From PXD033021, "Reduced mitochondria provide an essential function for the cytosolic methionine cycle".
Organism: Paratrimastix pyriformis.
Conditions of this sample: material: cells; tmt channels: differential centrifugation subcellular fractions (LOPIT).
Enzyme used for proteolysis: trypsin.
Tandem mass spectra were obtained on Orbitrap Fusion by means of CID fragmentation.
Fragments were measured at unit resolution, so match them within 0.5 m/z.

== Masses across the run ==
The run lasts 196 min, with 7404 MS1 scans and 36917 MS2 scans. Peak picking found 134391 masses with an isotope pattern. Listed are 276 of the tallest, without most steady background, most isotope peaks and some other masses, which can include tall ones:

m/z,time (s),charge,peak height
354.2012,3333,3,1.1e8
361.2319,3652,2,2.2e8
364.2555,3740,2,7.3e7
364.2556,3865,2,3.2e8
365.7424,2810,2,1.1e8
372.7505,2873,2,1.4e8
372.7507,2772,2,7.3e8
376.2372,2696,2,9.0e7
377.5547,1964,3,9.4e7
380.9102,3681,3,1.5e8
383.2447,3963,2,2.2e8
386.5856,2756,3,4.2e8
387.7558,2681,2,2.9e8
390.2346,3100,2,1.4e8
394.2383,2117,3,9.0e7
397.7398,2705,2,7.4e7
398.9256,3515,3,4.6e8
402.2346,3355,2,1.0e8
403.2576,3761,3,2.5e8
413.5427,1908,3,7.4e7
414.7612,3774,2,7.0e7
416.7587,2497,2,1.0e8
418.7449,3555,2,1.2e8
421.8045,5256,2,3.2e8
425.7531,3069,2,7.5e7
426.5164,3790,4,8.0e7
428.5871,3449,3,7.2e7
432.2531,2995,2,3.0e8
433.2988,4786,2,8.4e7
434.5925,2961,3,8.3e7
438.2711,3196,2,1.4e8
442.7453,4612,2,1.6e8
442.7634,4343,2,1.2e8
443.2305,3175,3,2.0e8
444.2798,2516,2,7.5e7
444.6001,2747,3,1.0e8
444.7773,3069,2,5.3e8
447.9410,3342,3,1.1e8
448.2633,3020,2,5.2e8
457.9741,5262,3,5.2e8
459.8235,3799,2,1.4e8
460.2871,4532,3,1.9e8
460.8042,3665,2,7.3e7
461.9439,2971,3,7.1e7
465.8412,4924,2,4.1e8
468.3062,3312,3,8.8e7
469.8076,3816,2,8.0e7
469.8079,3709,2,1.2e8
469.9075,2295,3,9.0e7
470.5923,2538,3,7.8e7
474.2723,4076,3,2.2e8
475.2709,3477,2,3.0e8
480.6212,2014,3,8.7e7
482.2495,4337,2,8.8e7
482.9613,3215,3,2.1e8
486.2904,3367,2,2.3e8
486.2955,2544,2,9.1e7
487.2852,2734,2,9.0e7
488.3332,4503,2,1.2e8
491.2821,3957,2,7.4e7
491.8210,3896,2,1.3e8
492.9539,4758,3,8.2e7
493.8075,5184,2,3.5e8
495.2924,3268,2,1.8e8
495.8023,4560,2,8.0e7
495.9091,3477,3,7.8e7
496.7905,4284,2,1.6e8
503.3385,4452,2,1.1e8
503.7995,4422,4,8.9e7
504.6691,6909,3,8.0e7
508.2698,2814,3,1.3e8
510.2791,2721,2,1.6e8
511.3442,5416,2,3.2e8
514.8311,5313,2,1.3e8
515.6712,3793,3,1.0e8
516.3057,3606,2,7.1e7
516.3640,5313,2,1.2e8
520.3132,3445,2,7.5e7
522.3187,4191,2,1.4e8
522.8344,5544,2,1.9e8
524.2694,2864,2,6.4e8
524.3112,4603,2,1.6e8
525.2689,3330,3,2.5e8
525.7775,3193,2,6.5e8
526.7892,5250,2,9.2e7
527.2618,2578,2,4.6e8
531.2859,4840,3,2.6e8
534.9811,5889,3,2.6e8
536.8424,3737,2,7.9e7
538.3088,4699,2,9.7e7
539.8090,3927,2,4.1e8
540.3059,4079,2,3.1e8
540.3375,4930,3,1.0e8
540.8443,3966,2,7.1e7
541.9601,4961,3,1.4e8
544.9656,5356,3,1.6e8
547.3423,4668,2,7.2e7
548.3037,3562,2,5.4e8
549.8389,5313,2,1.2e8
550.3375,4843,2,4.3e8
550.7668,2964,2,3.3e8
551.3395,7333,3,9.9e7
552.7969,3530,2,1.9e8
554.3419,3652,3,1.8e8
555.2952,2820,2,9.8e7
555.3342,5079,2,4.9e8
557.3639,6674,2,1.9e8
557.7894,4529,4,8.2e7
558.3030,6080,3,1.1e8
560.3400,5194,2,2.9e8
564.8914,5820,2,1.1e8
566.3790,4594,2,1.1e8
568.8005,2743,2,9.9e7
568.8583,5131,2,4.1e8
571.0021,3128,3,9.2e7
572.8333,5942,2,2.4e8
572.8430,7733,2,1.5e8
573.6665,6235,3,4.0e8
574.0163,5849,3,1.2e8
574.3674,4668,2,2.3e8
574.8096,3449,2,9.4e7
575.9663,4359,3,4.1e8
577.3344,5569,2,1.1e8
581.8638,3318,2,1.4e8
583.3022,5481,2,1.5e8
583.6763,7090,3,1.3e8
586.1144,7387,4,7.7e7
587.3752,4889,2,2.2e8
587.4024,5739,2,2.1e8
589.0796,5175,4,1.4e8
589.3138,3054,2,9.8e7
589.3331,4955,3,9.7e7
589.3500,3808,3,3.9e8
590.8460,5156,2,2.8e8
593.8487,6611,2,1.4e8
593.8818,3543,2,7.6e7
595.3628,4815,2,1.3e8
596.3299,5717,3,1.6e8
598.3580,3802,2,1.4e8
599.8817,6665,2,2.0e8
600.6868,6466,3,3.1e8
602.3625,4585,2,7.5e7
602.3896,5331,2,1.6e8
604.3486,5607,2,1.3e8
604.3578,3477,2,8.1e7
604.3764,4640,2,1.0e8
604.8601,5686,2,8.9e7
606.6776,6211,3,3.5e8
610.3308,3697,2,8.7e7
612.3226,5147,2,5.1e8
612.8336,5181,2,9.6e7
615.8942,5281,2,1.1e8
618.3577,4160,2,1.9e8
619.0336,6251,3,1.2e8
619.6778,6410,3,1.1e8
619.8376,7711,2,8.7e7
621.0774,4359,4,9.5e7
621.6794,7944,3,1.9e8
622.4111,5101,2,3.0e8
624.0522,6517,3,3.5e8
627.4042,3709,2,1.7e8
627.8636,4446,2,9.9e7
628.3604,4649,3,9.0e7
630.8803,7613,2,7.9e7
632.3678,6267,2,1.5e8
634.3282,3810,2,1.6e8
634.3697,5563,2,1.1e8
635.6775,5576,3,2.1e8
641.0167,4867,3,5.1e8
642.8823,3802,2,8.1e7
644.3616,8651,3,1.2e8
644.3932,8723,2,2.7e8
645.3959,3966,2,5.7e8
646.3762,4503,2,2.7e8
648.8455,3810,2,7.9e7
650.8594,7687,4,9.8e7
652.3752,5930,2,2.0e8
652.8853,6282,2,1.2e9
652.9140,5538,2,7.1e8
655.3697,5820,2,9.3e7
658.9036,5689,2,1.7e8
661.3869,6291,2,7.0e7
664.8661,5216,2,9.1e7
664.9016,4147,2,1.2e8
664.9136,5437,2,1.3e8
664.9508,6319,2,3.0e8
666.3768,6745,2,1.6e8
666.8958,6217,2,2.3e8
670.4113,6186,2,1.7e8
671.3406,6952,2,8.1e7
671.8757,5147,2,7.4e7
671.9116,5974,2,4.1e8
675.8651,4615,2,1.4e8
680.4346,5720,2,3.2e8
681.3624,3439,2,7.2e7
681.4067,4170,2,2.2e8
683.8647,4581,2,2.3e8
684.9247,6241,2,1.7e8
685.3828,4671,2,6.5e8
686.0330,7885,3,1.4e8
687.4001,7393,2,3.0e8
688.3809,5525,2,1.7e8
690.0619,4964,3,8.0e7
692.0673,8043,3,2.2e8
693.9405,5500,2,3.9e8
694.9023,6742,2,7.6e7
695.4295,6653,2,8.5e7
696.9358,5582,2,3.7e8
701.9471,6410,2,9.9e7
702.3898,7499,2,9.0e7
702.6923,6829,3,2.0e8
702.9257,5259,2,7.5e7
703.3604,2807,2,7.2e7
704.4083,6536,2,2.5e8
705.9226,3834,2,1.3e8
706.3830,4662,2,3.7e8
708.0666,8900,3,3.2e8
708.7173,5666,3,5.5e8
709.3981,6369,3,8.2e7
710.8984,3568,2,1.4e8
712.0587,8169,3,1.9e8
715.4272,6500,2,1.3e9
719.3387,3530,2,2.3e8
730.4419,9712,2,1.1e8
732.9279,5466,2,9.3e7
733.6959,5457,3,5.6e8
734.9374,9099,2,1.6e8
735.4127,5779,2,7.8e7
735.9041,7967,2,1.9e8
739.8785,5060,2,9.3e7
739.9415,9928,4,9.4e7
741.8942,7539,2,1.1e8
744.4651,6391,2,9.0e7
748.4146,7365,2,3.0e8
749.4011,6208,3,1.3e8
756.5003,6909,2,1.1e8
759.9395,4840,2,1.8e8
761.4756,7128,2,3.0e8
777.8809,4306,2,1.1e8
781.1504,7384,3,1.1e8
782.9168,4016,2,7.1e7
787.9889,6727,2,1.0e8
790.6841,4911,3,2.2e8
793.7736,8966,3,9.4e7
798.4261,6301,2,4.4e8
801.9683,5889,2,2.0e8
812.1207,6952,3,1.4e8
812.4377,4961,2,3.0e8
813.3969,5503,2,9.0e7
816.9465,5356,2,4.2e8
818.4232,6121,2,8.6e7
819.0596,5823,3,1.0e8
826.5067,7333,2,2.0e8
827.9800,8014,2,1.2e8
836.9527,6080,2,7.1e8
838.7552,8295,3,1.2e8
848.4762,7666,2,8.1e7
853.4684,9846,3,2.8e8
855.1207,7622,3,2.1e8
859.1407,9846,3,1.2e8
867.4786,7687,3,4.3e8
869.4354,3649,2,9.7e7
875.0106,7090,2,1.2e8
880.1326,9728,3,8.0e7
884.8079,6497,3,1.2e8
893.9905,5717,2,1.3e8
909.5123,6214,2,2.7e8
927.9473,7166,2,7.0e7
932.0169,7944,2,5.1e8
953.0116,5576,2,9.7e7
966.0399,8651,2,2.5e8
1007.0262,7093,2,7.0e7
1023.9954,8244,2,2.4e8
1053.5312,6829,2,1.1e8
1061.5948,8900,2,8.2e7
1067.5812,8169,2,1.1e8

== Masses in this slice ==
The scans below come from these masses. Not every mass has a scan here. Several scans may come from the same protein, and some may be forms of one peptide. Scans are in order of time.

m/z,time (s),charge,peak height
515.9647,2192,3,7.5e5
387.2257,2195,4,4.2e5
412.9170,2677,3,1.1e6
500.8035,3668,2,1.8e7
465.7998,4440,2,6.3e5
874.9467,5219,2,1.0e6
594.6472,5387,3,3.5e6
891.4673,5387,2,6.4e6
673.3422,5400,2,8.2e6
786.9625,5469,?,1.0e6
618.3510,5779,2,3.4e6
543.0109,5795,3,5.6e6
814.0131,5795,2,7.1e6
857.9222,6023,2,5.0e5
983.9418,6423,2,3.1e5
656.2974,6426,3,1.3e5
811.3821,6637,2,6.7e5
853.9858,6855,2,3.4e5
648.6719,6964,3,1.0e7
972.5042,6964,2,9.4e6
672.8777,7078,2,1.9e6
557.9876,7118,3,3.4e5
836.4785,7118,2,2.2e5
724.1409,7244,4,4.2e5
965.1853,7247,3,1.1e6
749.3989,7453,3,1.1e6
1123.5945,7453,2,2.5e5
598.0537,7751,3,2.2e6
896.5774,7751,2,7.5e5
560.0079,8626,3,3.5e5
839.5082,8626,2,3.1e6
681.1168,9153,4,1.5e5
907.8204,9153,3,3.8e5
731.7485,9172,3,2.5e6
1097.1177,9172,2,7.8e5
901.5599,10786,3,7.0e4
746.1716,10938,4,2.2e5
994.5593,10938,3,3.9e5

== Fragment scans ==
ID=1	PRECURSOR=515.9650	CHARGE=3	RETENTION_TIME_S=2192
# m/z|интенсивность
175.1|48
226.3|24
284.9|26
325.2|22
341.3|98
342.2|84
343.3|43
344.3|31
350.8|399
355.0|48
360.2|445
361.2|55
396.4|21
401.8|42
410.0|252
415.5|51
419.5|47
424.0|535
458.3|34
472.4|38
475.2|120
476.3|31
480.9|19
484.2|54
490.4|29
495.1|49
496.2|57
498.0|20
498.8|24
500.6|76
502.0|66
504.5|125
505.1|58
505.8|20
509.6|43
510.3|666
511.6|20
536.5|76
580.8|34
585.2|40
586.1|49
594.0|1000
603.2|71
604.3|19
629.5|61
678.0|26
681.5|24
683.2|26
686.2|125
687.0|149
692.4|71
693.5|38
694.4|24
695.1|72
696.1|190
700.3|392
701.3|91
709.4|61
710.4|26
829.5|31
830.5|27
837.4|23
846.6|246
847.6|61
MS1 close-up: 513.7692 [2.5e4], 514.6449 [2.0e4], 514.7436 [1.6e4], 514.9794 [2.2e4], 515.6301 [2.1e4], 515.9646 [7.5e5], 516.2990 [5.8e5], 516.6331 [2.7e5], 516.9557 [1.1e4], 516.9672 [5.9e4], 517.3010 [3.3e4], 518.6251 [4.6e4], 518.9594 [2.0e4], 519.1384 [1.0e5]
Fragment ions:
ion	m/z
b8^2+	594.0
b5^2+	424.0
y3	360.2
y6^2+	350.8
y6	700.3
b5	846.6
b10^2+	686.2
y4	475.2
y6 13C	701.3
b4-NH3	692.4
y5	603.2
b9^2+	629.5
b4	709.4
b5 13C	847.6
y3 13C	361.2
y1	175.1
b6^2+	472.4
b4-NH3 13C	693.5
y10^2+	580.8
y4 13C	476.3
b4 13C	710.4
y7	837.4
y5 13C	604.3
Best candidate: (+229.16)-RPIIHPQDANR (confidence 0.99)
Source protein: Narbonolide/10-deoxymethynolide synthase PikA1 (PAPYR_8948, A0ABQ8U9J5)

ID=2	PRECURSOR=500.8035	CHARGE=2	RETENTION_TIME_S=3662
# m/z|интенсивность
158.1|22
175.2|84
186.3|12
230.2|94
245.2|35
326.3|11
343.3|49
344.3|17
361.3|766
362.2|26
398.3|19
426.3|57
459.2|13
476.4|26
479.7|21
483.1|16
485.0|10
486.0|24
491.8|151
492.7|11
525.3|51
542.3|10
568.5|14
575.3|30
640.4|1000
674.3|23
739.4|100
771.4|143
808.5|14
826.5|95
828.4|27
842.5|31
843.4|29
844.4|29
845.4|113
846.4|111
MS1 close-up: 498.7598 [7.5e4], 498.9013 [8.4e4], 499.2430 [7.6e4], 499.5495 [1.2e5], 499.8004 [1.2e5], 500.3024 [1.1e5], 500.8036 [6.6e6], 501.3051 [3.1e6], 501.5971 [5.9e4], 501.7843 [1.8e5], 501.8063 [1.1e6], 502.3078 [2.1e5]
Fragment ions:
ion	m/z
b4	640.4
y3	361.3
precursor-H2O^2+	491.8
b5	739.4
b6	826.5
y1	175.2
b2	426.3
b3	525.3
y3-H2O	343.3
y2-NH3	245.2
y5	575.3
y3 13C	362.2
y4	476.4
y6	674.3
y1-NH3	158.1
b6-H2O	808.5
Best candidate: (+229.16)-PVVDVSR (confidence 0.99)
Source protein: Narbonolide/10-deoxymethynolide synthase PikA1 (PAPYR_8948, A0ABQ8U9J5)

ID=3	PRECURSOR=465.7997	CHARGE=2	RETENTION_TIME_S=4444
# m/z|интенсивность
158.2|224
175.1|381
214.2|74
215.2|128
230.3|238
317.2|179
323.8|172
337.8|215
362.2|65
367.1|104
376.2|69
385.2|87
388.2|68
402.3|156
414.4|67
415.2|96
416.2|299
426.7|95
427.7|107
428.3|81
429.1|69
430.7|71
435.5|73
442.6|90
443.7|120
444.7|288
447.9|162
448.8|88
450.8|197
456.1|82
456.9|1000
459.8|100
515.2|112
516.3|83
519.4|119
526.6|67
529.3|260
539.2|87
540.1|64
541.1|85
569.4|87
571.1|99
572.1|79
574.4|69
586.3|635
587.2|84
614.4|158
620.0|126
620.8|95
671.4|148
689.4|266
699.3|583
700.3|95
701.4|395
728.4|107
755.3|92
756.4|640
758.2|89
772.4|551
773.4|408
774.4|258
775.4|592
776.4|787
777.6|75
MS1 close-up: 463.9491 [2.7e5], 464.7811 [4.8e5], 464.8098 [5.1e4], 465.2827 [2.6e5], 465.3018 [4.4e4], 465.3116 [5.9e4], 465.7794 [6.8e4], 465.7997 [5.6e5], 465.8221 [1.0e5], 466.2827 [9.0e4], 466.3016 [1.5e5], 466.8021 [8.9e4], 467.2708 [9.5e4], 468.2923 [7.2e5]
Fragment ions:
ion	m/z
precursor-H2O^2+	456.9
b6	756.4
b4	586.3
b5	699.3
y1	175.1
b2	416.2
b3	529.3
b1	317.2
y6	614.4
y4	402.3
y5	515.2
b5 13C	700.3
y4-NH3	385.2
b4 13C	587.2
y2-H2O	214.2
a2	388.2
Best candidate: (+229.16)-SVLGIGR (confidence 0.99)
Source protein: Narbonolide/10-deoxymethynolide synthase PikA1 (PAPYR_8948, A0ABQ8U9J5)

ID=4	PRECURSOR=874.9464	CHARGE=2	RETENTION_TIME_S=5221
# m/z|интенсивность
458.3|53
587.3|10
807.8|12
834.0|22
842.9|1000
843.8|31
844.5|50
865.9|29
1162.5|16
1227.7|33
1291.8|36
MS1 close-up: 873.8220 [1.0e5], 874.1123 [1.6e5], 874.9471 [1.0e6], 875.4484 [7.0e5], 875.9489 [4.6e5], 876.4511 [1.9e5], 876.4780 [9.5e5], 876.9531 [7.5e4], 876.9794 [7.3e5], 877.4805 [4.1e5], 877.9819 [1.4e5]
Fragment ions:
ion	m/z
y4	458.3
b10	1291.8
precursor-H2O^2+	865.9
b9	1162.5
y5	587.3
Best candidate: (+229.16)-GEGC(+57.02)GM(+15.99)LLVEPVSR (confidence 0.60); alternatively another sequence or form (confidence 0.40)
Source protein: Narbonolide/10-deoxymethynolide synthase PikA1 (PAPYR_8948, A0ABQ8U9J5), if the peptide is right

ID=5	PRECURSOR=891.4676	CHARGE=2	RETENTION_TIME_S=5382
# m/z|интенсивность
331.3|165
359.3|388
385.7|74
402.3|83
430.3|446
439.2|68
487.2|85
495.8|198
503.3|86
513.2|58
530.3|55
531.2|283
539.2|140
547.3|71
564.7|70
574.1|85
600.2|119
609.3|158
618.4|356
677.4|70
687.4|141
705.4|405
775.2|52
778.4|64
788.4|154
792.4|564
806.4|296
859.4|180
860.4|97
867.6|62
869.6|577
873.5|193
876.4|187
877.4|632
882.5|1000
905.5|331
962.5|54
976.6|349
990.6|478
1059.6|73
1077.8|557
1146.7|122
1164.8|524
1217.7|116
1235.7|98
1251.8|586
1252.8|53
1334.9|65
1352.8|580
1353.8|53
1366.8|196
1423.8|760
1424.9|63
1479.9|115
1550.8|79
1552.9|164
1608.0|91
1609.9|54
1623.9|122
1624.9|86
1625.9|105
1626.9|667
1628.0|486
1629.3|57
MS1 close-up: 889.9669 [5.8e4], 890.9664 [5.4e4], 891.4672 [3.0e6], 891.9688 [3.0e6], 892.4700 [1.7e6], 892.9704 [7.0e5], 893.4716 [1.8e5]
Fragment ions:
ion	m/z
precursor-H2O^2+	882.5
y15	1423.8
b7	877.4
y13	1251.8
y14	1352.8
y8	792.4
y11	1077.8
y12	1164.8
b8	990.6
b2	430.3
y7 or b5	705.4
b1	359.3
y6 or b4	618.4
y10	976.6
y9	905.5
b6	806.4
b3	531.2
b12	1366.8
b7-H2O	859.4
a1	331.3
b6-H2O	788.4
b5-H2O or y7-H2O	687.4
y11^2+	539.2
b10-H2O or y12-H2O	1146.7
b4-H2O or y6-H2O	600.2
b11-H2O	1217.7
b13	1479.9
b11	1235.7
b7-H2O 13C	860.4
b15	1608.0
a3	503.3
y12-H2O^2+	574.1
a2	402.3
b14	1550.8
y5	547.3
a5	677.4
y14-H2O	1334.9
a6	778.4
y15 13C	1424.9
b3-H2O	513.2
a8	962.5
y13 13C	1252.8
y14 13C	1353.8
Best candidate: (+229.16)-EATSSTAISSAMLAGR (confidence 0.99)
Source protein: Narbonolide/10-deoxymethynolide synthase PikA1 (PAPYR_8948, A0ABQ8U9J5)

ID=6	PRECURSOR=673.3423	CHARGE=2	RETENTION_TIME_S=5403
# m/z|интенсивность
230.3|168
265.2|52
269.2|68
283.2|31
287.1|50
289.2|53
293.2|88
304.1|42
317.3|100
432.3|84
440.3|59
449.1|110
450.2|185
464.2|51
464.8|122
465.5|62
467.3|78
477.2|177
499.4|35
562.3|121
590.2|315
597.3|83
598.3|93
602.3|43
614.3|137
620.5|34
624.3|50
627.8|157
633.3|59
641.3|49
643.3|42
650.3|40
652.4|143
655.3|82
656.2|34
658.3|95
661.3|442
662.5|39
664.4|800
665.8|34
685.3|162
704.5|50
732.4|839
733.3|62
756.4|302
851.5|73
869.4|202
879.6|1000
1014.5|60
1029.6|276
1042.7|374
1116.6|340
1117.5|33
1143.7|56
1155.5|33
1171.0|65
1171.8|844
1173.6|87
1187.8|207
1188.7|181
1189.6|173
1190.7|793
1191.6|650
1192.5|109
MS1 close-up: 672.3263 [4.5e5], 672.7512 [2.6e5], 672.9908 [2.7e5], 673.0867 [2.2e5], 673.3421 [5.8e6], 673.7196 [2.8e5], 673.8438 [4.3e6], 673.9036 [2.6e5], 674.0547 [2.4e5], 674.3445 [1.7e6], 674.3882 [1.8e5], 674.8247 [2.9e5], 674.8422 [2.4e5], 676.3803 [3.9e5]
Fragment ions:
ion	m/z
b6	879.6
b5	732.4
precursor-H2O^2+	664.4
b4	661.3
b7	1042.7
b3	590.2
y6	756.4
y8	1029.6
y7	869.4
y3-NH3	450.2
b2	477.2
y5	685.3
y4	614.3
a3	562.3
y3-H2O or a2	449.1
b1	317.3
y4-NH3	597.3
y3	467.3
b5 13C	733.3
a7	1014.5
a4	633.3
a1	289.2
y2-NH3	287.1
a5	704.5
y2	304.1
b4-H2O	643.3
b4 13C	662.5
Best candidate: (+229.16)-SC(+57.02)LAAFYER (confidence 0.99)
Source protein: Narbonolide/10-deoxymethynolide synthase PikA1 (PAPYR_8948, A0ABQ8U9J5)

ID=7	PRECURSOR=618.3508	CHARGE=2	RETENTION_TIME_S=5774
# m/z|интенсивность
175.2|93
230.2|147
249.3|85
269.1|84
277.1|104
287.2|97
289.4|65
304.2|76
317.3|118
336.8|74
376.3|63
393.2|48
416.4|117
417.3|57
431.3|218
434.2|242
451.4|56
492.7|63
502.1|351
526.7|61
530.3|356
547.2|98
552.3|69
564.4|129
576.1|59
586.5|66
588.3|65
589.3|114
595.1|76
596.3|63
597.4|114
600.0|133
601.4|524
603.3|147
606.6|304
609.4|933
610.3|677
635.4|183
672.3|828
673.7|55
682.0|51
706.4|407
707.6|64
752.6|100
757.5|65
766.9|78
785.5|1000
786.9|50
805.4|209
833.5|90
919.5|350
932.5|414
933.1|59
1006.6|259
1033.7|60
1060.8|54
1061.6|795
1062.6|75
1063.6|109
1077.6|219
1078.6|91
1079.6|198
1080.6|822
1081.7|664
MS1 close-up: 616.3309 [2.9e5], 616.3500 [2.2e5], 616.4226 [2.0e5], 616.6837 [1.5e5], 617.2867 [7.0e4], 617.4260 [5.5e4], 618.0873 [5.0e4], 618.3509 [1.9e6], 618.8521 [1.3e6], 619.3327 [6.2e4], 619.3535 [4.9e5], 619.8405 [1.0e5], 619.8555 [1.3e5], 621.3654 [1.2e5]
Fragment ions:
ion	m/z
b6	785.5
precursor-H2O^2+	609.4
b5	672.3
b8	1061.6
b4	601.4
b7	932.5
y6	706.4
b3	530.3
y8	919.5
y3-NH3	434.2
b2	431.3
y7	805.4
y5	635.4
y4	564.4
b1	317.3
y2-NH3	287.2
y1	175.2
y2	304.2
b8 13C	1062.6
a6	757.5
Best candidate: (+229.16)-SNVAALFER (confidence 0.99)
Source protein: Narbonolide/10-deoxymethynolide synthase PikA1 (PAPYR_8948, A0ABQ8U9J5)

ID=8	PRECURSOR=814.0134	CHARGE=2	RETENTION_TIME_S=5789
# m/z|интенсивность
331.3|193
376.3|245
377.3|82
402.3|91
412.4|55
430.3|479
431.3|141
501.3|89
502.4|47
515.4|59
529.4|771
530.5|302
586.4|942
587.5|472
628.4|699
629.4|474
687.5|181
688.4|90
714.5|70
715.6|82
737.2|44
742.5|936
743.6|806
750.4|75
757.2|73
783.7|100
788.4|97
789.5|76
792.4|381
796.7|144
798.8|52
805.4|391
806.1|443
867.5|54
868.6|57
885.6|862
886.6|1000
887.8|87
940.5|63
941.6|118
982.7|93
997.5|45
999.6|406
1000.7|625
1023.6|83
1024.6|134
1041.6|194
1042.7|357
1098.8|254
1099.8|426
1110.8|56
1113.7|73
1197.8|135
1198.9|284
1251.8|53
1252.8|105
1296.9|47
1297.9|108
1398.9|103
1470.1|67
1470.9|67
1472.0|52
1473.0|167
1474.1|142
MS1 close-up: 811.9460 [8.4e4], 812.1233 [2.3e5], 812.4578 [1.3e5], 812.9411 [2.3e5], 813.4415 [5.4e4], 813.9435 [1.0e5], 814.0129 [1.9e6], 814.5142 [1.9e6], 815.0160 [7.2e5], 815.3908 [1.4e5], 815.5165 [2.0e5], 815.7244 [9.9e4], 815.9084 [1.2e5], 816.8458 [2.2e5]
Fragment ions:
ion	m/z
y3	586.4
b5	742.5
y6	885.6
b3	529.4
b4	628.4
b2	430.3
y3 13C	587.5
y7	999.6
precursor-H2O^2+	805.4
b3 13C	530.5
y8	1098.8
y1	376.3
b8	1041.6
b1	331.3
y4	687.5
b2 13C	431.3
y9	1197.8
b8-NH3	1024.6
y5	788.4
y7-NH3	982.7
a2	402.3
y4 13C	688.4
a3	501.3
b8-H2O	1023.6
y1 13C	377.3
a5	714.5
b7	940.5
y6-NH3	868.6
a9	1110.8
b2-H2O	412.4
y6-H2O	867.5
b10	1251.8
y10	1296.9
Best candidate: (+229.16)-TVVVNPTTPLK(+229.16) (confidence 0.99)
Source protein: Narbonolide/10-deoxymethynolide synthase PikA1 (PAPYR_8948, A0ABQ8U9J5)

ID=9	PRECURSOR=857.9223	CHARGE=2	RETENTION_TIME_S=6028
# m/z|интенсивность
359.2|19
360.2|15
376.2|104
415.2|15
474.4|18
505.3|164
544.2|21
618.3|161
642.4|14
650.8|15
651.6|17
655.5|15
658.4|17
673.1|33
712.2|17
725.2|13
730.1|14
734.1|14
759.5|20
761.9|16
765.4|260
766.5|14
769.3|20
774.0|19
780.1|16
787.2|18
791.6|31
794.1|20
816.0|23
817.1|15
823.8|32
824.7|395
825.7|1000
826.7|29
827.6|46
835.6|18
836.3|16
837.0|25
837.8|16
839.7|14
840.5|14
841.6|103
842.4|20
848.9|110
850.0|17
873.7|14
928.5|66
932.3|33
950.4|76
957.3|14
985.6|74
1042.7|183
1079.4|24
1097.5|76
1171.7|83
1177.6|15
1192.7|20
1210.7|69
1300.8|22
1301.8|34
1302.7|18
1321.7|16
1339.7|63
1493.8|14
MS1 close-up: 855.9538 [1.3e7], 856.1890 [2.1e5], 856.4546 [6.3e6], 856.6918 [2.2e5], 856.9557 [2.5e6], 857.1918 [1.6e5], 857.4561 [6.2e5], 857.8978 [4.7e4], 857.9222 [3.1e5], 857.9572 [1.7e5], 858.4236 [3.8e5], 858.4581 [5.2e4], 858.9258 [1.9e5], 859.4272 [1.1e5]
Fragment ions:
ion	m/z
y4	765.4
y7	1042.7
y2	505.3
y3	618.3
precursor-H2O^2+	848.9
y1	376.2
y8	1171.7
b9	950.4
b10	1097.5
y6	985.6
b11	1210.7
y5	928.5
b12	1339.7
b9-H2O	932.3
b6	673.1
b10-H2O	1079.4
y9	1300.8
b5	544.2
y4 13C	766.5
Best candidate: LADDEEGGYFLEK(+229.16) (confidence 0.99)
Source protein: Narbonolide/10-deoxymethynolide synthase PikA1 (PAPYR_8948, A0ABQ8U9J5)

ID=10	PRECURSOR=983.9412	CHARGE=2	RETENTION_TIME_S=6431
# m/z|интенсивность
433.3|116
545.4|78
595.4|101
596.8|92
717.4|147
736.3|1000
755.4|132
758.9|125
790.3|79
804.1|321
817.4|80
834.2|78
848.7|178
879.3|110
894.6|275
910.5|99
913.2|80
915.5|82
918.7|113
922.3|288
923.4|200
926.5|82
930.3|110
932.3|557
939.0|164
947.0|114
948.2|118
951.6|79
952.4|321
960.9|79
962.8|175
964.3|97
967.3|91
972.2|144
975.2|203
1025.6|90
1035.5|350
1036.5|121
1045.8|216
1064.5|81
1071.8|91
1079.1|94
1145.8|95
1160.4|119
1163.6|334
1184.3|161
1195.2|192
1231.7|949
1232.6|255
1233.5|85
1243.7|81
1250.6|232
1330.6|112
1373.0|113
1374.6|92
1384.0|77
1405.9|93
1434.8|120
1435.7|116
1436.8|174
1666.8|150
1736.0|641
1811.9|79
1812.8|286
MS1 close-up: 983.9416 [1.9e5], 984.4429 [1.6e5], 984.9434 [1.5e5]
Fragment ions:
ion	m/z
b4	736.3
y10	1231.7
b12	1736.0
y8	932.3
b6	1035.5
b7	1163.6
y7	804.1
b5	922.3
b8	1250.6
precursor-H2O^2+	975.2
b5 13C	923.4
y13	1666.8
y6	717.4
b6 13C	1036.5
b10	1434.8
b10 13C	1435.7
a2	433.3
b9-NH3	1330.6
y8-NH3	915.5
y13^2+	834.2
Best candidate: (+229.16)-AC(+57.02)C(+57.02)DWIQSPSWDGR (confidence 0.99)
Source protein: Narbonolide/10-deoxymethynolide synthase PikA1 (PAPYR_8948, A0ABQ8U9J5)

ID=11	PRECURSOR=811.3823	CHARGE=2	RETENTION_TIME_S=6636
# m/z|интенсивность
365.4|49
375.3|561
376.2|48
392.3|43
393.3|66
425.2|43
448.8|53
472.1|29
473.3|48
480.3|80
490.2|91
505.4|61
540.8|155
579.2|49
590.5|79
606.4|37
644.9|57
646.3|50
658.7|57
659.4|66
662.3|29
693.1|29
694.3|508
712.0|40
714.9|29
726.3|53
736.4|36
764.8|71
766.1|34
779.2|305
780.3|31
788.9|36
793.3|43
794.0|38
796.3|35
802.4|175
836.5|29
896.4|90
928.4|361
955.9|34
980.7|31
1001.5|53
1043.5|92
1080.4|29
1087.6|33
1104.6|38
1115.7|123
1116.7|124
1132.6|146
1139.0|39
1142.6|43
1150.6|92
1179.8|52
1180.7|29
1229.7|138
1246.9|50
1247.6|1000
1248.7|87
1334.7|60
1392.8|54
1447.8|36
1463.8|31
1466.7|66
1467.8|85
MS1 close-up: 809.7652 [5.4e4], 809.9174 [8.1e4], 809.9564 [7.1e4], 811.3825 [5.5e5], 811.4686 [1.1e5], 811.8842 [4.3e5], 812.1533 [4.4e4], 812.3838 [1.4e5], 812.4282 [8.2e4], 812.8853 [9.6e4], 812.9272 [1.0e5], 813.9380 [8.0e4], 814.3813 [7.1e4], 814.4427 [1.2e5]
Fragment ions:
ion	m/z
b8	1247.6
y3	375.3
b4	694.3
y7	928.4
precursor-H2O^2+	802.4
b7	1132.6
y10	1229.7
y8	1043.5
y4	490.2
b8 13C	1248.7
b2	480.3
b1	393.3
b9	1334.7
b6	1001.5
b3	579.2
a1	365.4
y3 13C	376.2
y4-NH3	473.3
y9	1142.6
a7	1104.6
b10	1447.8
b5-H2O	836.5
Best candidate: (+229.16)-YSVDC(+57.02)FMN(+0.98)SLR (confidence 0.98)
Source protein: Narbonolide/10-deoxymethynolide synthase PikA1 (PAPYR_8948, A0ABQ8U9J5)

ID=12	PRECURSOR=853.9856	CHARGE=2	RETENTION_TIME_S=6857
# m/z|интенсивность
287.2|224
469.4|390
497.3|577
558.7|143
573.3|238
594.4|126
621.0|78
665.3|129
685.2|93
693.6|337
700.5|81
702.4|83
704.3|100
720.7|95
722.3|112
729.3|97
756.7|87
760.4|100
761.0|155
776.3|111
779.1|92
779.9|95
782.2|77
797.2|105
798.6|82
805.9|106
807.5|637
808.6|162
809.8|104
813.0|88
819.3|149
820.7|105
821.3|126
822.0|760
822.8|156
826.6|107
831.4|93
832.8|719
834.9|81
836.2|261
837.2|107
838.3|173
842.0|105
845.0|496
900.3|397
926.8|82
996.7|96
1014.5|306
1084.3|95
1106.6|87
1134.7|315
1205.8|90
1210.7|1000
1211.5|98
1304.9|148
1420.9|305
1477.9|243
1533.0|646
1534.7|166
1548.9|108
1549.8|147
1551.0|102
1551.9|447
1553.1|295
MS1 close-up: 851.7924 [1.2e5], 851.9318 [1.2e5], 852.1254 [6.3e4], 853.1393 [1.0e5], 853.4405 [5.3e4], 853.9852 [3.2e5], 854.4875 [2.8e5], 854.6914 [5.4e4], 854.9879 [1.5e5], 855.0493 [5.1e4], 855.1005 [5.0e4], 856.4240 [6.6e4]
Fragment ions:
ion	m/z
y11	1210.7
b13	1533.0
b6	807.5
b3	497.3
precursor-H2O^2+	845.0
y8	900.3
a3	469.4
b5	693.6
b9	1134.7
y9	1014.5
y13	1420.9
y5	573.3
b1	287.2
b6 13C	808.6
b11	1304.9
b4	594.4
y11 13C	1211.5
b10	1205.8
y6	702.4
Best candidate: (+229.16)-GPLPVNPTEAVLDR (confidence 0.99)
Source protein: Narbonolide/10-deoxymethynolide synthase PikA1 (PAPYR_8948, A0ABQ8U9J5)

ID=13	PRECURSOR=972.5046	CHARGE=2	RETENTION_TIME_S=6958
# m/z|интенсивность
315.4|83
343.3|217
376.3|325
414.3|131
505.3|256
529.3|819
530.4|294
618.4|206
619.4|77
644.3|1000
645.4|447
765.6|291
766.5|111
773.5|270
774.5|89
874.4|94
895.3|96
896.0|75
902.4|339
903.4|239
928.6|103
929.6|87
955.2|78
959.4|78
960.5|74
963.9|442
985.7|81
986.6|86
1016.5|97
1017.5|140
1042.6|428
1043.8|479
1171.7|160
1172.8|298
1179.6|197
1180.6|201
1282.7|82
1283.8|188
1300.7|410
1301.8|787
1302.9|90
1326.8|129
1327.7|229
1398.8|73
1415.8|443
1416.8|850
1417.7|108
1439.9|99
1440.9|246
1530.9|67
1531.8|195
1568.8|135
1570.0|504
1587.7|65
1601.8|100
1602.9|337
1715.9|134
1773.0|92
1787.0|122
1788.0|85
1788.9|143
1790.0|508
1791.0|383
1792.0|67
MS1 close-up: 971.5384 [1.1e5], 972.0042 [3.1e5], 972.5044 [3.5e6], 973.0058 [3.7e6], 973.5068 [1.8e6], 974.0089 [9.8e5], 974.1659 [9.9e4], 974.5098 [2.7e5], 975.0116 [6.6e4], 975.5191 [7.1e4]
Compared with scan 9, this peptide measures about 229.16 Da heavier. Shared peaks include scan 9's y2, y3, y4, y5, y6, y7, y8 and y9. Shifted by that mass: that scan's b5 to 773.5, b6 to 902.4, b9 to 1179.6, b10 to 1326.8, b11 to 1439.9.
Fragment ions:
ion	m/z
b4	644.3
b3	529.3
b4 13C	645.4
y10	1415.8
precursor-H2O^2+	963.9
y7	1042.6
y9	1300.7
b6	902.4
y1	376.3
b3 13C	530.4
y4	765.6
b5	773.5
y2	505.3
b6 13C	903.4
b1	343.3
y3	618.4
b9	1179.6
y8	1171.7
b12	1568.8
b2	414.3
b10	1326.8
y4 13C	766.5
y5	928.6
y12	1601.8
b11	1439.9
b8	1016.5
b5 13C	774.5
a1	315.4
y9-H2O	1282.7
y6	985.7
b7	959.4
y3 13C	619.4
y10-NH3	1398.8
y11	1530.9
Best candidate: (+229.16)-LADDEEGGYFLEK(+229.16) (confidence 0.99)
Source protein: Narbonolide/10-deoxymethynolide synthase PikA1 (PAPYR_8948, A0ABQ8U9J5)

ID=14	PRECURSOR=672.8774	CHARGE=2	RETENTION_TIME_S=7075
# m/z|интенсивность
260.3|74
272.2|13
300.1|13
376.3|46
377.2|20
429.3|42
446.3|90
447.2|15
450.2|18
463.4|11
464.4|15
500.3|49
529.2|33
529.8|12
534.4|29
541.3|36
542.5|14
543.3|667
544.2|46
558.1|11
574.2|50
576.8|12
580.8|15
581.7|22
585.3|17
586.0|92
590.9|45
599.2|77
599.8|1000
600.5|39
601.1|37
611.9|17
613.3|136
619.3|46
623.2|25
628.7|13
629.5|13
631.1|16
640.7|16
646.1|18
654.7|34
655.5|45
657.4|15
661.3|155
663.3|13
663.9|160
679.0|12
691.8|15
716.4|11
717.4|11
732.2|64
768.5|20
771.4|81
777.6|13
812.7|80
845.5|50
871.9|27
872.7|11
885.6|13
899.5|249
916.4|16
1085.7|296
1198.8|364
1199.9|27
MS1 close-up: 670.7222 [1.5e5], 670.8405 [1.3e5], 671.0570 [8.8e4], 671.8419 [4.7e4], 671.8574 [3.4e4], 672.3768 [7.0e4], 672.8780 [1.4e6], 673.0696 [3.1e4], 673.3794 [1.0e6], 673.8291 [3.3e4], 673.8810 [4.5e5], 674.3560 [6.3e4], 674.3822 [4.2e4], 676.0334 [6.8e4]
Fragment ions:
ion	m/z
b9	1198.8
b8	1085.7
b7	899.5
precursor-H2O^2+	663.9
b4	613.3
y3	446.3
b6	771.4
y2	260.3
y6	732.2
y4	574.2
y7	845.5
b3	500.3
b9 13C	1199.9
y3 13C	447.2
Best candidate: (+229.16)-AQALGTQWIQ (confidence 0.99)
Source protein: Narbonolide/10-deoxymethynolide synthase PikA1 (PAPYR_8948, A0ABQ8U9J5)

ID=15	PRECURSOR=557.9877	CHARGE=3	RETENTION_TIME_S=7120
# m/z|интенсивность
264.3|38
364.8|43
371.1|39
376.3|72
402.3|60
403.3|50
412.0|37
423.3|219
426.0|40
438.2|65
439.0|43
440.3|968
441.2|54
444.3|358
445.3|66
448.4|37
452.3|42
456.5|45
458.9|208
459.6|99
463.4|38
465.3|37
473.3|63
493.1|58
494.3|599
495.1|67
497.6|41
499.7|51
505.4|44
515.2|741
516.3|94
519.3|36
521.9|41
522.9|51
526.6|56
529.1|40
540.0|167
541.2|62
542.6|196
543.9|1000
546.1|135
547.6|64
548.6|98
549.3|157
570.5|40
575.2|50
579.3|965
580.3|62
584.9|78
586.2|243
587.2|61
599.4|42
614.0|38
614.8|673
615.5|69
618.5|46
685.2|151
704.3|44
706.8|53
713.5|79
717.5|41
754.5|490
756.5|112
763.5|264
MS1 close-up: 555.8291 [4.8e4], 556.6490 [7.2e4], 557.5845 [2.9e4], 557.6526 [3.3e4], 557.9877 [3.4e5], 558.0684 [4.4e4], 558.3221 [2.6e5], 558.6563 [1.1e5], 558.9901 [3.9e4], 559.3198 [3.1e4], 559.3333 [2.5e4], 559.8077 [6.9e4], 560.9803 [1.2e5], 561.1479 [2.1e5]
Fragment ions:
ion	m/z
b10^2+	543.9
b11^2+	579.3
y5	515.2
b12^2+	614.8
b9^2+	494.3
b15-H2O^2+	754.5
y4	444.3
b15^2+	763.5
y6	586.2
b7^2+	423.3
b8^2+	458.9
y7	685.2
y8	756.5
y5 13C	516.3
b3	473.3
y6 13C	587.2
b2	402.3
Best candidate: (+229.16)-TAASSVVAAVAAPTVQ (confidence 0.90)
Source protein: Narbonolide/10-deoxymethynolide synthase PikA1 (PAPYR_8948, A0ABQ8U9J5)

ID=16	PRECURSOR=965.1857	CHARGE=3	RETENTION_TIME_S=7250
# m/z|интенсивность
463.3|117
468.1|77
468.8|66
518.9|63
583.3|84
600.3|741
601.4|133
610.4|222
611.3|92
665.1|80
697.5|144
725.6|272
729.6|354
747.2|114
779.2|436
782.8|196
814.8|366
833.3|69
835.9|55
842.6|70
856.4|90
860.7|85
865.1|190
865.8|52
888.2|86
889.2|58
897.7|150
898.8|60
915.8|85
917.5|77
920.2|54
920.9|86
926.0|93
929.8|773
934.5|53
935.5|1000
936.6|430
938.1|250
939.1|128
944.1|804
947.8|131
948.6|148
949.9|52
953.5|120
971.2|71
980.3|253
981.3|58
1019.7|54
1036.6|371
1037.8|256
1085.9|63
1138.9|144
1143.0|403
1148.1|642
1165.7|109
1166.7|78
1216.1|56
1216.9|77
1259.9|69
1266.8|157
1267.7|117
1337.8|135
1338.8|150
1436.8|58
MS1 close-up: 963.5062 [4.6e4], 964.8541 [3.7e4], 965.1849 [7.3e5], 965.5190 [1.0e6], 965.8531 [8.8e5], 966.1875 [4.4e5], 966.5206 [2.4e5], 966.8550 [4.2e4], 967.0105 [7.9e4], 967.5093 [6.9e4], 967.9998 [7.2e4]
Fragment ions:
ion	m/z
y6	935.5
b15^2+	929.8
b3	600.3
b12^2+	779.2
y6 13C	936.6
b19^2+	1143.0
y7	1036.6
b13^2+	814.8
b11^2+	729.6
y4	725.6
b16^2+	980.3
y3	610.4
b14^2+	865.1
y9	1266.8
y14-H2O^2+	897.7
b4	697.5
y10	1337.8
b3 13C	601.4
y2	463.3
y9 13C	1267.7
y8	1165.7
y15-H2O^2+	926.0
y3 13C	611.3
b3-NH3 or y8^2+	583.3
b10^2+	665.1
y8 13C	1166.7
y6-H2O	917.5
b16-H2O^2+	971.2
y13^2+	833.3
b21^2+	1259.9
y7^2+	518.9
y11	1436.8
b20^2+	1216.1
Best candidate: (+229.16)-RVDPSQIGM(+15.99)VEVATETPIDFSK(+229.16) (confidence 0.99)
Source protein: Narbonolide/10-deoxymethynolide synthase PikA1 (PAPYR_8948, A0ABQ8U9J5)

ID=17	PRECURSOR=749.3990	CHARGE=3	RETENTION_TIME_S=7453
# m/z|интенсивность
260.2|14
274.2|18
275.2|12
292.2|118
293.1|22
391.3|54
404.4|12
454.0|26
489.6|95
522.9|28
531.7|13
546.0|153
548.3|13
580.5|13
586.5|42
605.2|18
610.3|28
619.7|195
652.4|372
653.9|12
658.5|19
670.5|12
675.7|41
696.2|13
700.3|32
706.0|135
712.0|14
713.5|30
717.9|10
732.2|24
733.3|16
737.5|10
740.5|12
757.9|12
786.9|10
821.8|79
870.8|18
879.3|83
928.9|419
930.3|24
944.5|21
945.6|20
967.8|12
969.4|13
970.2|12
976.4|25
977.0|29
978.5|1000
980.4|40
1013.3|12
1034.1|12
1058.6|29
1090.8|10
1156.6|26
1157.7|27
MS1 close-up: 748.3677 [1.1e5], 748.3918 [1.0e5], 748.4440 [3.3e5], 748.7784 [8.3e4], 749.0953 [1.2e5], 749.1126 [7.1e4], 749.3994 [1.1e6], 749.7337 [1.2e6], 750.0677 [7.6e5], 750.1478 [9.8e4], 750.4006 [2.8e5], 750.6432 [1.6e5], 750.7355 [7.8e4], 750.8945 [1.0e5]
Fragment ions:
ion	m/z
b15^2+	928.9
b8^2+	546.0
y2	292.2
b7^2+	489.6
b14^2+	879.3
b13^2+	821.8
y3	391.3
y10	1156.6
b6^2+	454.0
y8	944.5
Best candidate: (+229.16)-LQAQHVALPDPNQDVVC(+57.02)L (confidence 0.99)
Source protein: Narbonolide/10-deoxymethynolide synthase PikA1 (PAPYR_8948, A0ABQ8U9J5)

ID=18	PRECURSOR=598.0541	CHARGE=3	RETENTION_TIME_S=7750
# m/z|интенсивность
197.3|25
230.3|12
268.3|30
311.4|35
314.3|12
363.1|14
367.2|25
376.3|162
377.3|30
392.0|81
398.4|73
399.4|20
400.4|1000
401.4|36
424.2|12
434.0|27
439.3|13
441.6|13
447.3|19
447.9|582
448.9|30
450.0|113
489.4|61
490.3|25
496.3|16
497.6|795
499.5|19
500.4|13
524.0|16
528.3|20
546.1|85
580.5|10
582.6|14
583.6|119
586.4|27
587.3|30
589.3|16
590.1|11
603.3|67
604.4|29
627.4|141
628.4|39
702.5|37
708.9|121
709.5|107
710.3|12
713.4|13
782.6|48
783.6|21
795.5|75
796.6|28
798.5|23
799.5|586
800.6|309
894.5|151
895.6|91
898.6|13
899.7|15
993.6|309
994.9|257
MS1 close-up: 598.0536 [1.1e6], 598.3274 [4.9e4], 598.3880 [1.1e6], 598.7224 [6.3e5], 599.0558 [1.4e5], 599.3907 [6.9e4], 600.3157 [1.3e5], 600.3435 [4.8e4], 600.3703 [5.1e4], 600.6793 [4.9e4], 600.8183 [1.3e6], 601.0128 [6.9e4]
Fragment ions:
ion	m/z
y5^2+	400.4
b8^2+	497.6
y5	799.5
b7^2+	447.9
y5 13C	800.6
b8	993.6
y1	376.3
b7	894.5
b4	627.4
b12^2+	708.9
y9^2+	583.6
y6^2+	450.0
b7 13C	895.6
b9^2+	546.1
b6	795.5
b6^2+	398.4
y3	603.3
y2	489.4
y5-NH3	782.6
b4 13C	628.4
y4	702.5
y1 13C	377.3
y3 13C	604.4
b6 13C	796.6
y2 13C	490.3
y5-NH3 13C	783.6
y6	898.6
Best candidate: (+229.16)-LNAVPAVVPVNLK(+229.16) (confidence 0.99)
Source protein: Narbonolide/10-deoxymethynolide synthase PikA1 (PAPYR_8948, A0ABQ8U9J5)

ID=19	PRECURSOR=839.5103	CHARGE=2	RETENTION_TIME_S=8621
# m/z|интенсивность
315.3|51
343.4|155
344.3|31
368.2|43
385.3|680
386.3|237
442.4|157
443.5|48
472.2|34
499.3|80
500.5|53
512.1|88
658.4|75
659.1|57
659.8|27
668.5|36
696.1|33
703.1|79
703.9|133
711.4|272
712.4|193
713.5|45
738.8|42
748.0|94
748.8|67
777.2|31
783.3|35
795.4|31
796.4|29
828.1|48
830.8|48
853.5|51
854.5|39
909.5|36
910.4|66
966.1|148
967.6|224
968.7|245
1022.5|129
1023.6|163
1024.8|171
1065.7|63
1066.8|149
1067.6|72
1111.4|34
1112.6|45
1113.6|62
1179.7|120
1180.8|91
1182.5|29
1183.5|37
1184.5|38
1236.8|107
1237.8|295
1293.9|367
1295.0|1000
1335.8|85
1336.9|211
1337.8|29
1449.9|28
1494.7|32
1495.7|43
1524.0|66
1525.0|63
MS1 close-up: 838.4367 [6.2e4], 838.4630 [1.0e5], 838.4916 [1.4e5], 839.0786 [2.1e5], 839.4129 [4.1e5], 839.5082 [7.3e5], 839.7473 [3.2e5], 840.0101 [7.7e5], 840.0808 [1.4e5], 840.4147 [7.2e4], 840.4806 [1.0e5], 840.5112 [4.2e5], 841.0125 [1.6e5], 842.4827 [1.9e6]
Fragment ions:
ion	m/z
y3	385.3
b11	1293.9
b5	711.4
y3 13C	386.3
y9	967.6
b2	442.4
b1	343.4
y11	1179.7
y12	1236.8
y11 13C	1180.8
y13	1335.8
b3	499.3
b7	853.5
a1	315.3
b2 13C	443.5
precursor-H2O^2+	830.8
y3-NH3	368.2
y13^2+	668.5
Best candidate: (+229.16)-LVGPDAALVIDPLR (confidence 0.99)
Source protein: Narbonolide/10-deoxymethynolide synthase PikA1 (PAPYR_8948, A0ABQ8U9J5)

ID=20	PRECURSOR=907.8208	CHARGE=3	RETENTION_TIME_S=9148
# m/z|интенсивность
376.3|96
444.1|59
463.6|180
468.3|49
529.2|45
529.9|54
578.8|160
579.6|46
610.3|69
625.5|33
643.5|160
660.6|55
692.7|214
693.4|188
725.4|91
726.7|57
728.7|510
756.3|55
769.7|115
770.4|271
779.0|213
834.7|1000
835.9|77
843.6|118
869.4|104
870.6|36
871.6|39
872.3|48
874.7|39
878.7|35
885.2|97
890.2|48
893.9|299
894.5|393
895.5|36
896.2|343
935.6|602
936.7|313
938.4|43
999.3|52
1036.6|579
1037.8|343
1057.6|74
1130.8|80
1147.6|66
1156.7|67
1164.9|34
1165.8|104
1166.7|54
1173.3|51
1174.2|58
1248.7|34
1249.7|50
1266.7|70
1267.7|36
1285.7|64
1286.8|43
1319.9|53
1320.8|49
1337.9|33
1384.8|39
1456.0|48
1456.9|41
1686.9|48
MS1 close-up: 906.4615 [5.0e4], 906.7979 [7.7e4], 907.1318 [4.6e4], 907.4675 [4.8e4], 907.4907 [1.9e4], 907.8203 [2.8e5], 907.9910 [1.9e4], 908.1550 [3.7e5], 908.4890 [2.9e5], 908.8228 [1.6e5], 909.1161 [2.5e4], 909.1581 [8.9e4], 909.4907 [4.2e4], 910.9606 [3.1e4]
Against scan 16, this peptide measures about 172.09 Da lighter. Recurring here: that scan's y4, y6, y7, y8, y9 and y10. Moved by the same mass, divided by the ion's charge: that scan's b10^2+ to 578.8 (b9^2+ here), b11^2+ to 643.5 (b10^2+ here), b12^2+ to 692.7 (b11^2+ here), b13^2+ to 728.7 (b12^2+ here), b14^2+ to 779.0 (b13^2+ here).
Fragment ions:
ion	m/z
b14-H2O^2+	834.7
y6	935.6
y7	1036.6
b12^2+	728.7
y7 13C	1037.8
y6 13C	936.7
b15^2+	893.9
b13-H2O^2+ or b13-NH3^2+	770.4
b11^2+	692.7
b13^2+	779.0
b10^2+	643.5
b9^2+	578.8
b14^2+	843.6
y8	1165.8
b6	869.4
b15-H2O^2+	885.2
y1	376.3
y4	725.4
b8	1057.6
y9	1266.7
b9	1156.7
y8-H2O	1147.6
b10	1285.7
b5	756.3
y8 13C	1166.7
b17^2+	999.3
y9-NH3	1249.7
y6^2+	468.3
b10 13C	1286.8
b11	1384.8
b6 13C	870.6
y9-H2O	1248.7
y10	1337.9
Best candidate: (+229.16)-VDPSQIGMVEVATETPIDFSK(+229.16) (confidence 0.99)
Source protein: Narbonolide/10-deoxymethynolide synthase PikA1 (PAPYR_8948, A0ABQ8U9J5)

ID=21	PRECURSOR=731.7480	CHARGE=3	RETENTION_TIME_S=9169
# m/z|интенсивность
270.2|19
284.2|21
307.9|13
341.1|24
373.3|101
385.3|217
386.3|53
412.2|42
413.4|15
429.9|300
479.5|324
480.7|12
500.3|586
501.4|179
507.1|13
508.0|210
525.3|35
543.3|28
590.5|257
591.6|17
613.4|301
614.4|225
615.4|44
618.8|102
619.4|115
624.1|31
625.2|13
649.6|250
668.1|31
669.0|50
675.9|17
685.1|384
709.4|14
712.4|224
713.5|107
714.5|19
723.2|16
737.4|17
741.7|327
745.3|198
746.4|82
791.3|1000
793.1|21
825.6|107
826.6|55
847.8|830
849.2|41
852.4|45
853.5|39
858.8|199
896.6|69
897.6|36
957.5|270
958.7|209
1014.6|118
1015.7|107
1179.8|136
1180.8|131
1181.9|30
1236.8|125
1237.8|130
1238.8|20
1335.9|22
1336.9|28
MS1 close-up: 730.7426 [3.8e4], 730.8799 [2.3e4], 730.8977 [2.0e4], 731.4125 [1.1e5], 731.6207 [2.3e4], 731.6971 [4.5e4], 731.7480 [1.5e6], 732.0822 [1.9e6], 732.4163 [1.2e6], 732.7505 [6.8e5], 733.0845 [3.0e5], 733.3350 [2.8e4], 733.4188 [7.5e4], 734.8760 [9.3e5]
Relative to scan 19, the neutral mass is about 515.22 Da heavier. Shared peaks include scan 19's y3, y11, y12 and y13. Shifted by that mass: scan 19's b2 to 957.5 (b9 here), b3 to 1014.6 (b10 here).
Fragment ions:
ion	m/z
b16^2+	791.3
b17^2+	847.8
y4	500.3
b14^2+	685.1
b15^2+	741.7
b9^2+	479.5
y5	613.4
b8^2+	429.9
b9	957.5
y11^2+	590.5
b13^2+	649.6
y6	712.4
y3	385.3
b10^2+	508.0
b9 13C	958.7
b7	745.3
y4 13C	501.4
y11	1179.8
y12	1236.8
b10	1014.6
y6 13C	713.5
y7	825.6
y12^2+	618.8
a3 or b7^2+	373.3
b7 13C	746.4
y8	896.6
y7 13C	826.6
y3 13C	386.3
y8 13C	897.6
b5-H2O	525.3
b5	543.3
y13	1335.9
Best candidate: (+229.16)-GGGAAAMLVGPDAALVIDPLR (confidence 0.99)
Source protein: Narbonolide/10-deoxymethynolide synthase PikA1 (PAPYR_8948, A0ABQ8U9J5)

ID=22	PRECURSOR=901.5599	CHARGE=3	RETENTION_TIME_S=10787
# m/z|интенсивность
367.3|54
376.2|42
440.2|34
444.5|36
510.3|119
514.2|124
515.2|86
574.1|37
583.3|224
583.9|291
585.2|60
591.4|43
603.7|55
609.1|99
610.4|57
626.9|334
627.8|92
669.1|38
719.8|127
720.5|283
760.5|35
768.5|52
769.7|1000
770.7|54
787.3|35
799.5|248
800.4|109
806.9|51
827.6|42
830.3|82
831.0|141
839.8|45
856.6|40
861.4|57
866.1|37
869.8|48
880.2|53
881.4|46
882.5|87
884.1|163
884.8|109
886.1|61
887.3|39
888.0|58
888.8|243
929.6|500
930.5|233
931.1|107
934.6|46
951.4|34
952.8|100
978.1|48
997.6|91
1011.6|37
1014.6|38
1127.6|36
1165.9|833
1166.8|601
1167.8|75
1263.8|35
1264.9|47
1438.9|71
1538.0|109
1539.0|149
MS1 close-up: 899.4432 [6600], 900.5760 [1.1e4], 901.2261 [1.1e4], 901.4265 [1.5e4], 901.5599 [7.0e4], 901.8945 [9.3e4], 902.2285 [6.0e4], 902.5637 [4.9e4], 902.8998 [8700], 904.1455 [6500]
Relative to scan 18, the neutral mass is about 910.52 Da heavier. Shared peaks include scan 18's y1, y5 and y9^2+. Moved by the same mass, divided by the ion's charge: scan 18's b4 to 1538.0 (b13 here), b8^2+ to 952.8 (b17^2+ here).
Fragment ions:
ion	m/z
b13^2+	769.7
y9	1165.9
y9 13C	1166.8
b7	929.6
b10^2+	626.9
y5	799.5
b7 13C	930.5
y9^2+	583.3
b12^2+	719.8
b8^2+	514.2
b13	1538.0
y5 13C	800.4
b17^2+	952.8
y7	997.6
b12	1438.9
y10	1264.9
y1	376.2
b2	444.5
b13-H2O^2+	760.5
Best candidate: (+229.16)-TLAPAFVPLLN(+0.98)AVPAVVPVNLK(+229.16) (confidence 0.80); alternatively another sequence or form (confidence 0.20)
Source protein: Narbonolide/10-deoxymethynolide synthase PikA1 (PAPYR_8948, A0ABQ8U9J5), if the peptide is right

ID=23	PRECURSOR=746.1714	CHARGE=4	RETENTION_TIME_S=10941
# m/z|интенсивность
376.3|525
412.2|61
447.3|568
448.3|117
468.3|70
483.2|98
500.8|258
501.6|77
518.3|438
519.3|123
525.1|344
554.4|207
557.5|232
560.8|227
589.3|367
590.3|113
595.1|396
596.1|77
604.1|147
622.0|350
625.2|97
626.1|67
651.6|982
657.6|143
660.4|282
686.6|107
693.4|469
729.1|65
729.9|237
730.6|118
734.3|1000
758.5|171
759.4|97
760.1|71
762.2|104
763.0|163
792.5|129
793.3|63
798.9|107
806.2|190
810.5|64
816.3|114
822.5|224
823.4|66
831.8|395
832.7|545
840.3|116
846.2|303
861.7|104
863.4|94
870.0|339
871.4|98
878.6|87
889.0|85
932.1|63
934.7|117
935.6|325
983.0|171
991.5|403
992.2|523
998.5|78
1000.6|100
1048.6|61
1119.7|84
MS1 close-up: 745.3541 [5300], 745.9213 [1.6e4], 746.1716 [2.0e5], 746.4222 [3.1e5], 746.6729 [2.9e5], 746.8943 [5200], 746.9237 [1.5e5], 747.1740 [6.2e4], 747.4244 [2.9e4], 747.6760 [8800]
Fragment ions:
ion	m/z
y2	447.3
y7	832.7
y1	376.3
y3	518.3
b17^2+	991.5
y15^2+	831.8
y4	589.3
y11^2+	622.0
b7	935.6
y9^2+	500.8
y13^2+	729.9
y10^2+	557.5
b14^2+	806.2
y14^2+	758.5
y3 13C	519.3
y2 13C	448.3
y4 13C	590.3
y12^2+	686.6
y9	1000.6
b6	878.6
y16^2+	889.0
b9	1119.7
b7^2+	468.3
y17^2+	932.1
b8	1048.6
Best candidate: (+229.16)-STSLFLGLASLFGSEELPASGVAAAK(+229.16) (confidence 0.99)
Source protein: Narbonolide/10-deoxymethynolide synthase PikA1 (PAPYR_8948, A0ABQ8U9J5)

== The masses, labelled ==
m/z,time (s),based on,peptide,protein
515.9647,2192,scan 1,(+229.16)-RPIIHPQDANR,Narbonolide/10-deoxymethynolide synthase PikA1 (A0ABQ8U9J5)
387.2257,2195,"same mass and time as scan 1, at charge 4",(+229.16)-RPIIHPQDANR,Narbonolide/10-deoxymethynolide synthase PikA1 (A0ABQ8U9J5)
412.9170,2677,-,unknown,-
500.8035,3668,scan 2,(+229.16)-PVVDVSR,Narbonolide/10-deoxymethynolide synthase PikA1 (A0ABQ8U9J5)
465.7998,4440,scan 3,(+229.16)-SVLGIGR,Narbonolide/10-deoxymethynolide synthase PikA1 (A0ABQ8U9J5)
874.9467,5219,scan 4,(+229.16)-GEGC(+57.02)GM(+15.99)LLVEPVSR (uncertain),"Narbonolide/10-deoxymethynolide synthase PikA1 (A0ABQ8U9J5), if the peptide is right"
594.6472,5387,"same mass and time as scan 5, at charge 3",(+229.16)-EATSSTAISSAMLAGR,Narbonolide/10-deoxymethynolide synthase PikA1 (A0ABQ8U9J5)
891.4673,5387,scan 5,(+229.16)-EATSSTAISSAMLAGR,Narbonolide/10-deoxymethynolide synthase PikA1 (A0ABQ8U9J5)
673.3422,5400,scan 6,(+229.16)-SC(+57.02)LAAFYER,Narbonolide/10-deoxymethynolide synthase PikA1 (A0ABQ8U9J5)
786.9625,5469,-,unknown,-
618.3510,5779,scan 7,(+229.16)-SNVAALFER,Narbonolide/10-deoxymethynolide synthase PikA1 (A0ABQ8U9J5)
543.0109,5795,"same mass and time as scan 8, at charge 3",(+229.16)-TVVVNPTTPLK(+229.16),Narbonolide/10-deoxymethynolide synthase PikA1 (A0ABQ8U9J5)
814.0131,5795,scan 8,(+229.16)-TVVVNPTTPLK(+229.16),Narbonolide/10-deoxymethynolide synthase PikA1 (A0ABQ8U9J5)
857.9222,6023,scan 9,LADDEEGGYFLEK(+229.16),Narbonolide/10-deoxymethynolide synthase PikA1 (A0ABQ8U9J5)
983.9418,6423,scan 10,(+229.16)-AC(+57.02)C(+57.02)DWIQSPSWDGR,Narbonolide/10-deoxymethynolide synthase PikA1 (A0ABQ8U9J5)
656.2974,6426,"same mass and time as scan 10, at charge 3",(+229.16)-AC(+57.02)C(+57.02)DWIQSPSWDGR,Narbonolide/10-deoxymethynolide synthase PikA1 (A0ABQ8U9J5)
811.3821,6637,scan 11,(+229.16)-YSVDC(+57.02)FMN(+0.98)SLR,Narbonolide/10-deoxymethynolide synthase PikA1 (A0ABQ8U9J5)
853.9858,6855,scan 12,(+229.16)-GPLPVNPTEAVLDR,Narbonolide/10-deoxymethynolide synthase PikA1 (A0ABQ8U9J5)
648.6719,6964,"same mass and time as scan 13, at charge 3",(+229.16)-LADDEEGGYFLEK(+229.16),Narbonolide/10-deoxymethynolide synthase PikA1 (A0ABQ8U9J5)
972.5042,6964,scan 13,(+229.16)-LADDEEGGYFLEK(+229.16),Narbonolide/10-deoxymethynolide synthase PikA1 (A0ABQ8U9J5)
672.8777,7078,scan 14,(+229.16)-AQALGTQWIQ,Narbonolide/10-deoxymethynolide synthase PikA1 (A0ABQ8U9J5)
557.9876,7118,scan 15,(+229.16)-TAASSVVAAVAAPTVQ,Narbonolide/10-deoxymethynolide synthase PikA1 (A0ABQ8U9J5)
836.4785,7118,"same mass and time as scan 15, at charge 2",(+229.16)-TAASSVVAAVAAPTVQ,Narbonolide/10-deoxymethynolide synthase PikA1 (A0ABQ8U9J5)
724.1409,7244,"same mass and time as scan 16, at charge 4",(+229.16)-RVDPSQIGM(+15.99)VEVATETPIDFSK(+229.16),Narbonolide/10-deoxymethynolide synthase PikA1 (A0ABQ8U9J5)
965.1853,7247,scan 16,(+229.16)-RVDPSQIGM(+15.99)VEVATETPIDFSK(+229.16),Narbonolide/10-deoxymethynolide synthase PikA1 (A0ABQ8U9J5)
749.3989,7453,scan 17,(+229.16)-LQAQHVALPDPNQDVVC(+57.02)L,Narbonolide/10-deoxymethynolide synthase PikA1 (A0ABQ8U9J5)
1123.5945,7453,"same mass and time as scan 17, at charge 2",(+229.16)-LQAQHVALPDPNQDVVC(+57.02)L,Narbonolide/10-deoxymethynolide synthase PikA1 (A0ABQ8U9J5)
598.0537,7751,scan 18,(+229.16)-LNAVPAVVPVNLK(+229.16),Narbonolide/10-deoxymethynolide synthase PikA1 (A0ABQ8U9J5)
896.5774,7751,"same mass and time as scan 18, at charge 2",(+229.16)-LNAVPAVVPVNLK(+229.16),Narbonolide/10-deoxymethynolide synthase PikA1 (A0ABQ8U9J5)
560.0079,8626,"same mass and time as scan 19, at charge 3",(+229.16)-LVGPDAALVIDPLR,Narbonolide/10-deoxymethynolide synthase PikA1 (A0ABQ8U9J5)
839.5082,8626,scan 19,(+229.16)-LVGPDAALVIDPLR,Narbonolide/10-deoxymethynolide synthase PikA1 (A0ABQ8U9J5)
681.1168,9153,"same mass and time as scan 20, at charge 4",(+229.16)-VDPSQIGMVEVATETPIDFSK(+229.16),Narbonolide/10-deoxymethynolide synthase PikA1 (A0ABQ8U9J5)
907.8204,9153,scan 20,(+229.16)-VDPSQIGMVEVATETPIDFSK(+229.16),Narbonolide/10-deoxymethynolide synthase PikA1 (A0ABQ8U9J5)
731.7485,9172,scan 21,(+229.16)-GGGAAAMLVGPDAALVIDPLR,Narbonolide/10-deoxymethynolide synthase PikA1 (A0ABQ8U9J5)
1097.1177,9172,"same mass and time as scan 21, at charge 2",(+229.16)-GGGAAAMLVGPDAALVIDPLR,Narbonolide/10-deoxymethynolide synthase PikA1 (A0ABQ8U9J5)
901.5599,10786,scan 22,(+229.16)-TLAPAFVPLLN(+0.98)AVPAVVPVNLK(+229.16) (uncertain),"Narbonolide/10-deoxymethynolide synthase PikA1 (A0ABQ8U9J5), if the peptide is right"
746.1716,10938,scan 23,(+229.16)-STSLFLGLASLFGSEELPASGVAAAK(+229.16),Narbonolide/10-deoxymethynolide synthase PikA1 (A0ABQ8U9J5)
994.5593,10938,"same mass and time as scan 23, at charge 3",(+229.16)-STSLFLGLASLFGSEELPASGVAAAK(+229.16),Narbonolide/10-deoxymethynolide synthase PikA1 (A0ABQ8U9J5)

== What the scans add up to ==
- Scans 1, 2, 3, 5, 6, 7, 8, 9, 10, 11, 12, 13, 14, 15, 16, 17, 18, 19, 20, 21 and 23: 20 peptides of Narbonolide/10-deoxymethynolide synthase PikA1 (PAPYR_8948, A0ABQ8U9J5). These scans cover residues 6792-6800, 6858-6878, 6906-6925, 7039-7063, 7084-7096, 7237-7252, 7314-7331, 7342-7363, 7399-7412, 7561-7586, 7626-7642, 7748-7765, 8061-8076 and 8311-8323 of its 17079 residues. Scans 4 and 22 may belong here too.